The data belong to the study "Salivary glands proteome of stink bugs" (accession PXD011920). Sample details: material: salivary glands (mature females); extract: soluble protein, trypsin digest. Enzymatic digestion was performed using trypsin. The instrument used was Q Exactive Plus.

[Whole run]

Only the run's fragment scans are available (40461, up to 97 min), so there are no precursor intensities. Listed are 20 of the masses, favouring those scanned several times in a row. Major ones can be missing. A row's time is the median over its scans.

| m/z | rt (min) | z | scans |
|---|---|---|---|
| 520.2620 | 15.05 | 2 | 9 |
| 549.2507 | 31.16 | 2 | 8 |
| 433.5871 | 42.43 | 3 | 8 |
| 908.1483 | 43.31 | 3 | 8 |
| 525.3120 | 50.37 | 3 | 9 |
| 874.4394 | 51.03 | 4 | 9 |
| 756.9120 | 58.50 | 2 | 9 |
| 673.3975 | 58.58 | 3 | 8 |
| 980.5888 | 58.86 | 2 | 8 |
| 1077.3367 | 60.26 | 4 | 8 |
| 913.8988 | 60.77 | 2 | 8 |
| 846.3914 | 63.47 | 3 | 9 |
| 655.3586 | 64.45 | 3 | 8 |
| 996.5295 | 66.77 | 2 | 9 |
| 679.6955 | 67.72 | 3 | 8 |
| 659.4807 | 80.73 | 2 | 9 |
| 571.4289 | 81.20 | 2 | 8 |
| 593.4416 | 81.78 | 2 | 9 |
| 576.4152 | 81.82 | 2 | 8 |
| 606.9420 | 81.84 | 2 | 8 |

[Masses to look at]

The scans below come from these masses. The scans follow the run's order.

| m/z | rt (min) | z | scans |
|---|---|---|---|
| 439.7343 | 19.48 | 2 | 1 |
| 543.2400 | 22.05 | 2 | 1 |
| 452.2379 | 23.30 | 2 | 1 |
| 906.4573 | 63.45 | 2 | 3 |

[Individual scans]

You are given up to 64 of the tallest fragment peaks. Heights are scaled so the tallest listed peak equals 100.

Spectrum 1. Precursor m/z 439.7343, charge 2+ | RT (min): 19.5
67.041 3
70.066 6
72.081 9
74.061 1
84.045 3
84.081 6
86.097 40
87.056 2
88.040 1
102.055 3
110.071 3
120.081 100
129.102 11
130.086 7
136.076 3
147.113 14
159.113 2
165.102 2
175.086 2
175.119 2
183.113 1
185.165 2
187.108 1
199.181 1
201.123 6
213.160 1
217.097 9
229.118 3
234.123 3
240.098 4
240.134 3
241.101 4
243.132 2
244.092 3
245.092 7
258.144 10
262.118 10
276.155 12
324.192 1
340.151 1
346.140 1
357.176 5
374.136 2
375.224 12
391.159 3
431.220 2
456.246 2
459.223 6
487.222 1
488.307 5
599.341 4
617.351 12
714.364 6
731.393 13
Peptide call: FNELVEK [secure, 99%]
What each peak is:
72.081 → V immonium
84.045 → E-H2O immonium
84.081 → K-NH3 immonium
86.097 → L/I immonium
87.056 → N immonium
102.055 → E immonium
120.081 → F immonium
129.102 → y1-H2O
130.086 → y1-NH3
147.113 → y1
185.165 → internal-LV-CO
201.123 → internal-VE-CO
213.160 → internal-LV
229.118 → internal-VE
234.123 → a2
243.132 → internal-EL
244.092 → internal-NE
245.092 → b2-NH3
258.144 → y2-H2O
262.118 → b2
276.155 → y2
357.176 → internal-NEL
374.136 → b3-NH3
375.224 → y3
391.159 → b3
431.220 → precursor-NH3 2+
456.246 → internal-NELV
487.222 → b4-NH3
488.307 → y4
599.341 → y5-H2O
617.351 → y5
714.364 → y6-NH3
731.393 → y6

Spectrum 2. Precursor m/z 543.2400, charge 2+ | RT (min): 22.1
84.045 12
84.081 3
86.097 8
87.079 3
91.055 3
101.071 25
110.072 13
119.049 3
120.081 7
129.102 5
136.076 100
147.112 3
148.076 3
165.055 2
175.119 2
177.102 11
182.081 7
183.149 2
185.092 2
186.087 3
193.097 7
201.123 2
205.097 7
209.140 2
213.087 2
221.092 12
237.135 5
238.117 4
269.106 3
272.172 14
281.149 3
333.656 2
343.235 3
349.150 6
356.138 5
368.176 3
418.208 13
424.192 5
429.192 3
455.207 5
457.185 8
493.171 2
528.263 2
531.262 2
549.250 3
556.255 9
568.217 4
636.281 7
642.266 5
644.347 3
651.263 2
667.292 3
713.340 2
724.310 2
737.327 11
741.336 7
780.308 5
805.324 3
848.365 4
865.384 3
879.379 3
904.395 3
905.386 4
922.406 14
Peptide call: YGQTSMHVY [secure, 99%]
What each peak is:
84.045 → Q-NH3 immonium
101.071 → Q immonium
110.072 → H immonium
136.076 → Y immonium
182.081 → y1
186.087 → internal-GQ
193.097 → a2
209.140 → internal-HV-CO
221.092 → b2
237.135 → internal-HV
269.106 → internal-MH
281.149 → y2
349.150 → b3
356.138 → internal-SMH
368.176 → internal-MHV
418.208 → y3
424.192 → y7-H2O 2+
455.207 → internal-SMHV
457.185 → internal-TSMH
549.250 → y4
636.281 → y5
737.327 → y6
805.324 → b7
848.365 → y7-NH3
865.384 → y7
904.395 → b8
905.386 → y8-NH3
922.406 → y8

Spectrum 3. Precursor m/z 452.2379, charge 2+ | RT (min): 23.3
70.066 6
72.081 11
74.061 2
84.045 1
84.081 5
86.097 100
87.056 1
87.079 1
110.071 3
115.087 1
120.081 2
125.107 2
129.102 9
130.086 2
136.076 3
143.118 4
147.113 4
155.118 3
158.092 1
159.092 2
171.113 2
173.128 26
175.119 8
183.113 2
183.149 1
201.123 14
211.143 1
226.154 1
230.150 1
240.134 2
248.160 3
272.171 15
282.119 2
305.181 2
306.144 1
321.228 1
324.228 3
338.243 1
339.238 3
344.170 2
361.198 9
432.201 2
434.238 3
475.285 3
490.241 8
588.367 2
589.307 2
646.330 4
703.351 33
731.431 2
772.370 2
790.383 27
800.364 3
Peptide call: LSGGVEWR [secure, 99%]
What each peak is:
72.081 → V immonium
84.045 → E-H2O immonium
86.097 → L/I immonium
158.092 → y1-NH3
159.092 → W immonium
173.128 → a2
175.119 → y1
183.113 → b2-H2O
201.123 → b2
230.150 → a3
240.134 → b3-H2O
344.170 → y2-NH3
361.198 → y2
490.241 → y3
589.307 → y4
646.330 → y5
703.351 → y6
772.370 → y7-H2O
790.383 → y7

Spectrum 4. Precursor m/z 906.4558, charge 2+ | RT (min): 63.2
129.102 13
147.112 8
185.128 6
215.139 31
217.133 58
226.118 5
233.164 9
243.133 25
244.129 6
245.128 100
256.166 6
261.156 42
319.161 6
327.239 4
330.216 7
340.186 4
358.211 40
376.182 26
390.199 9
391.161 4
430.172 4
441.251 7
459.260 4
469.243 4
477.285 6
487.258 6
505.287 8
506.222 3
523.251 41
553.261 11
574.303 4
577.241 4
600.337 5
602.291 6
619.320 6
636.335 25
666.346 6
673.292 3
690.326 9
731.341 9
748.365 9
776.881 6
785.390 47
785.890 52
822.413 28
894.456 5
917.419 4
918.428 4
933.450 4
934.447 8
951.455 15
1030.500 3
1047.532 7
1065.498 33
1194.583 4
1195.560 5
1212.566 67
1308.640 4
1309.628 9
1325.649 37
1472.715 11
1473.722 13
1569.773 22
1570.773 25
Peptide call: LEPFIFNEWLFDNK [secure, 99%]
What each peak is:
129.102 → y1-H2O
147.112 → y1
215.139 → a2
217.133 → internal-PF-CO
243.133 → b2
244.129 → y2-NH3
245.128 → internal-PF
261.156 → y2
340.186 → b3
358.211 → internal-PFI
376.182 → y3
391.161 → internal-FNE
430.172 → internal-NEW
459.260 → a4
469.243 → b4-H2O
487.258 → b4
506.222 → y4-NH3
523.251 → y4
577.241 → internal-FNEW
600.337 → b5
619.320 → internal-PFIFN
636.335 → y5
748.365 → internal-PFIFNE
776.881 → y12-NH3 2+
785.390 → y12 2+
785.890 → y12 2+ 13C
822.413 → y6
933.450 → y7-H2O
951.455 → y7
1065.498 → y8
1212.566 → y9
1325.649 → y10
1472.715 → y11
1473.722 → y11 13C
1569.773 → y12
1570.773 → y12 13C

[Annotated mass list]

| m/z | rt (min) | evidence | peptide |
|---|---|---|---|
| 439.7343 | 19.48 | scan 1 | FNELVEK |
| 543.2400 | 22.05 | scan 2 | YGQTSMHVY |
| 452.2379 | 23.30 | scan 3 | LSGGVEWR |
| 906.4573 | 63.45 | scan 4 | LEPFIFNEWLFDNK |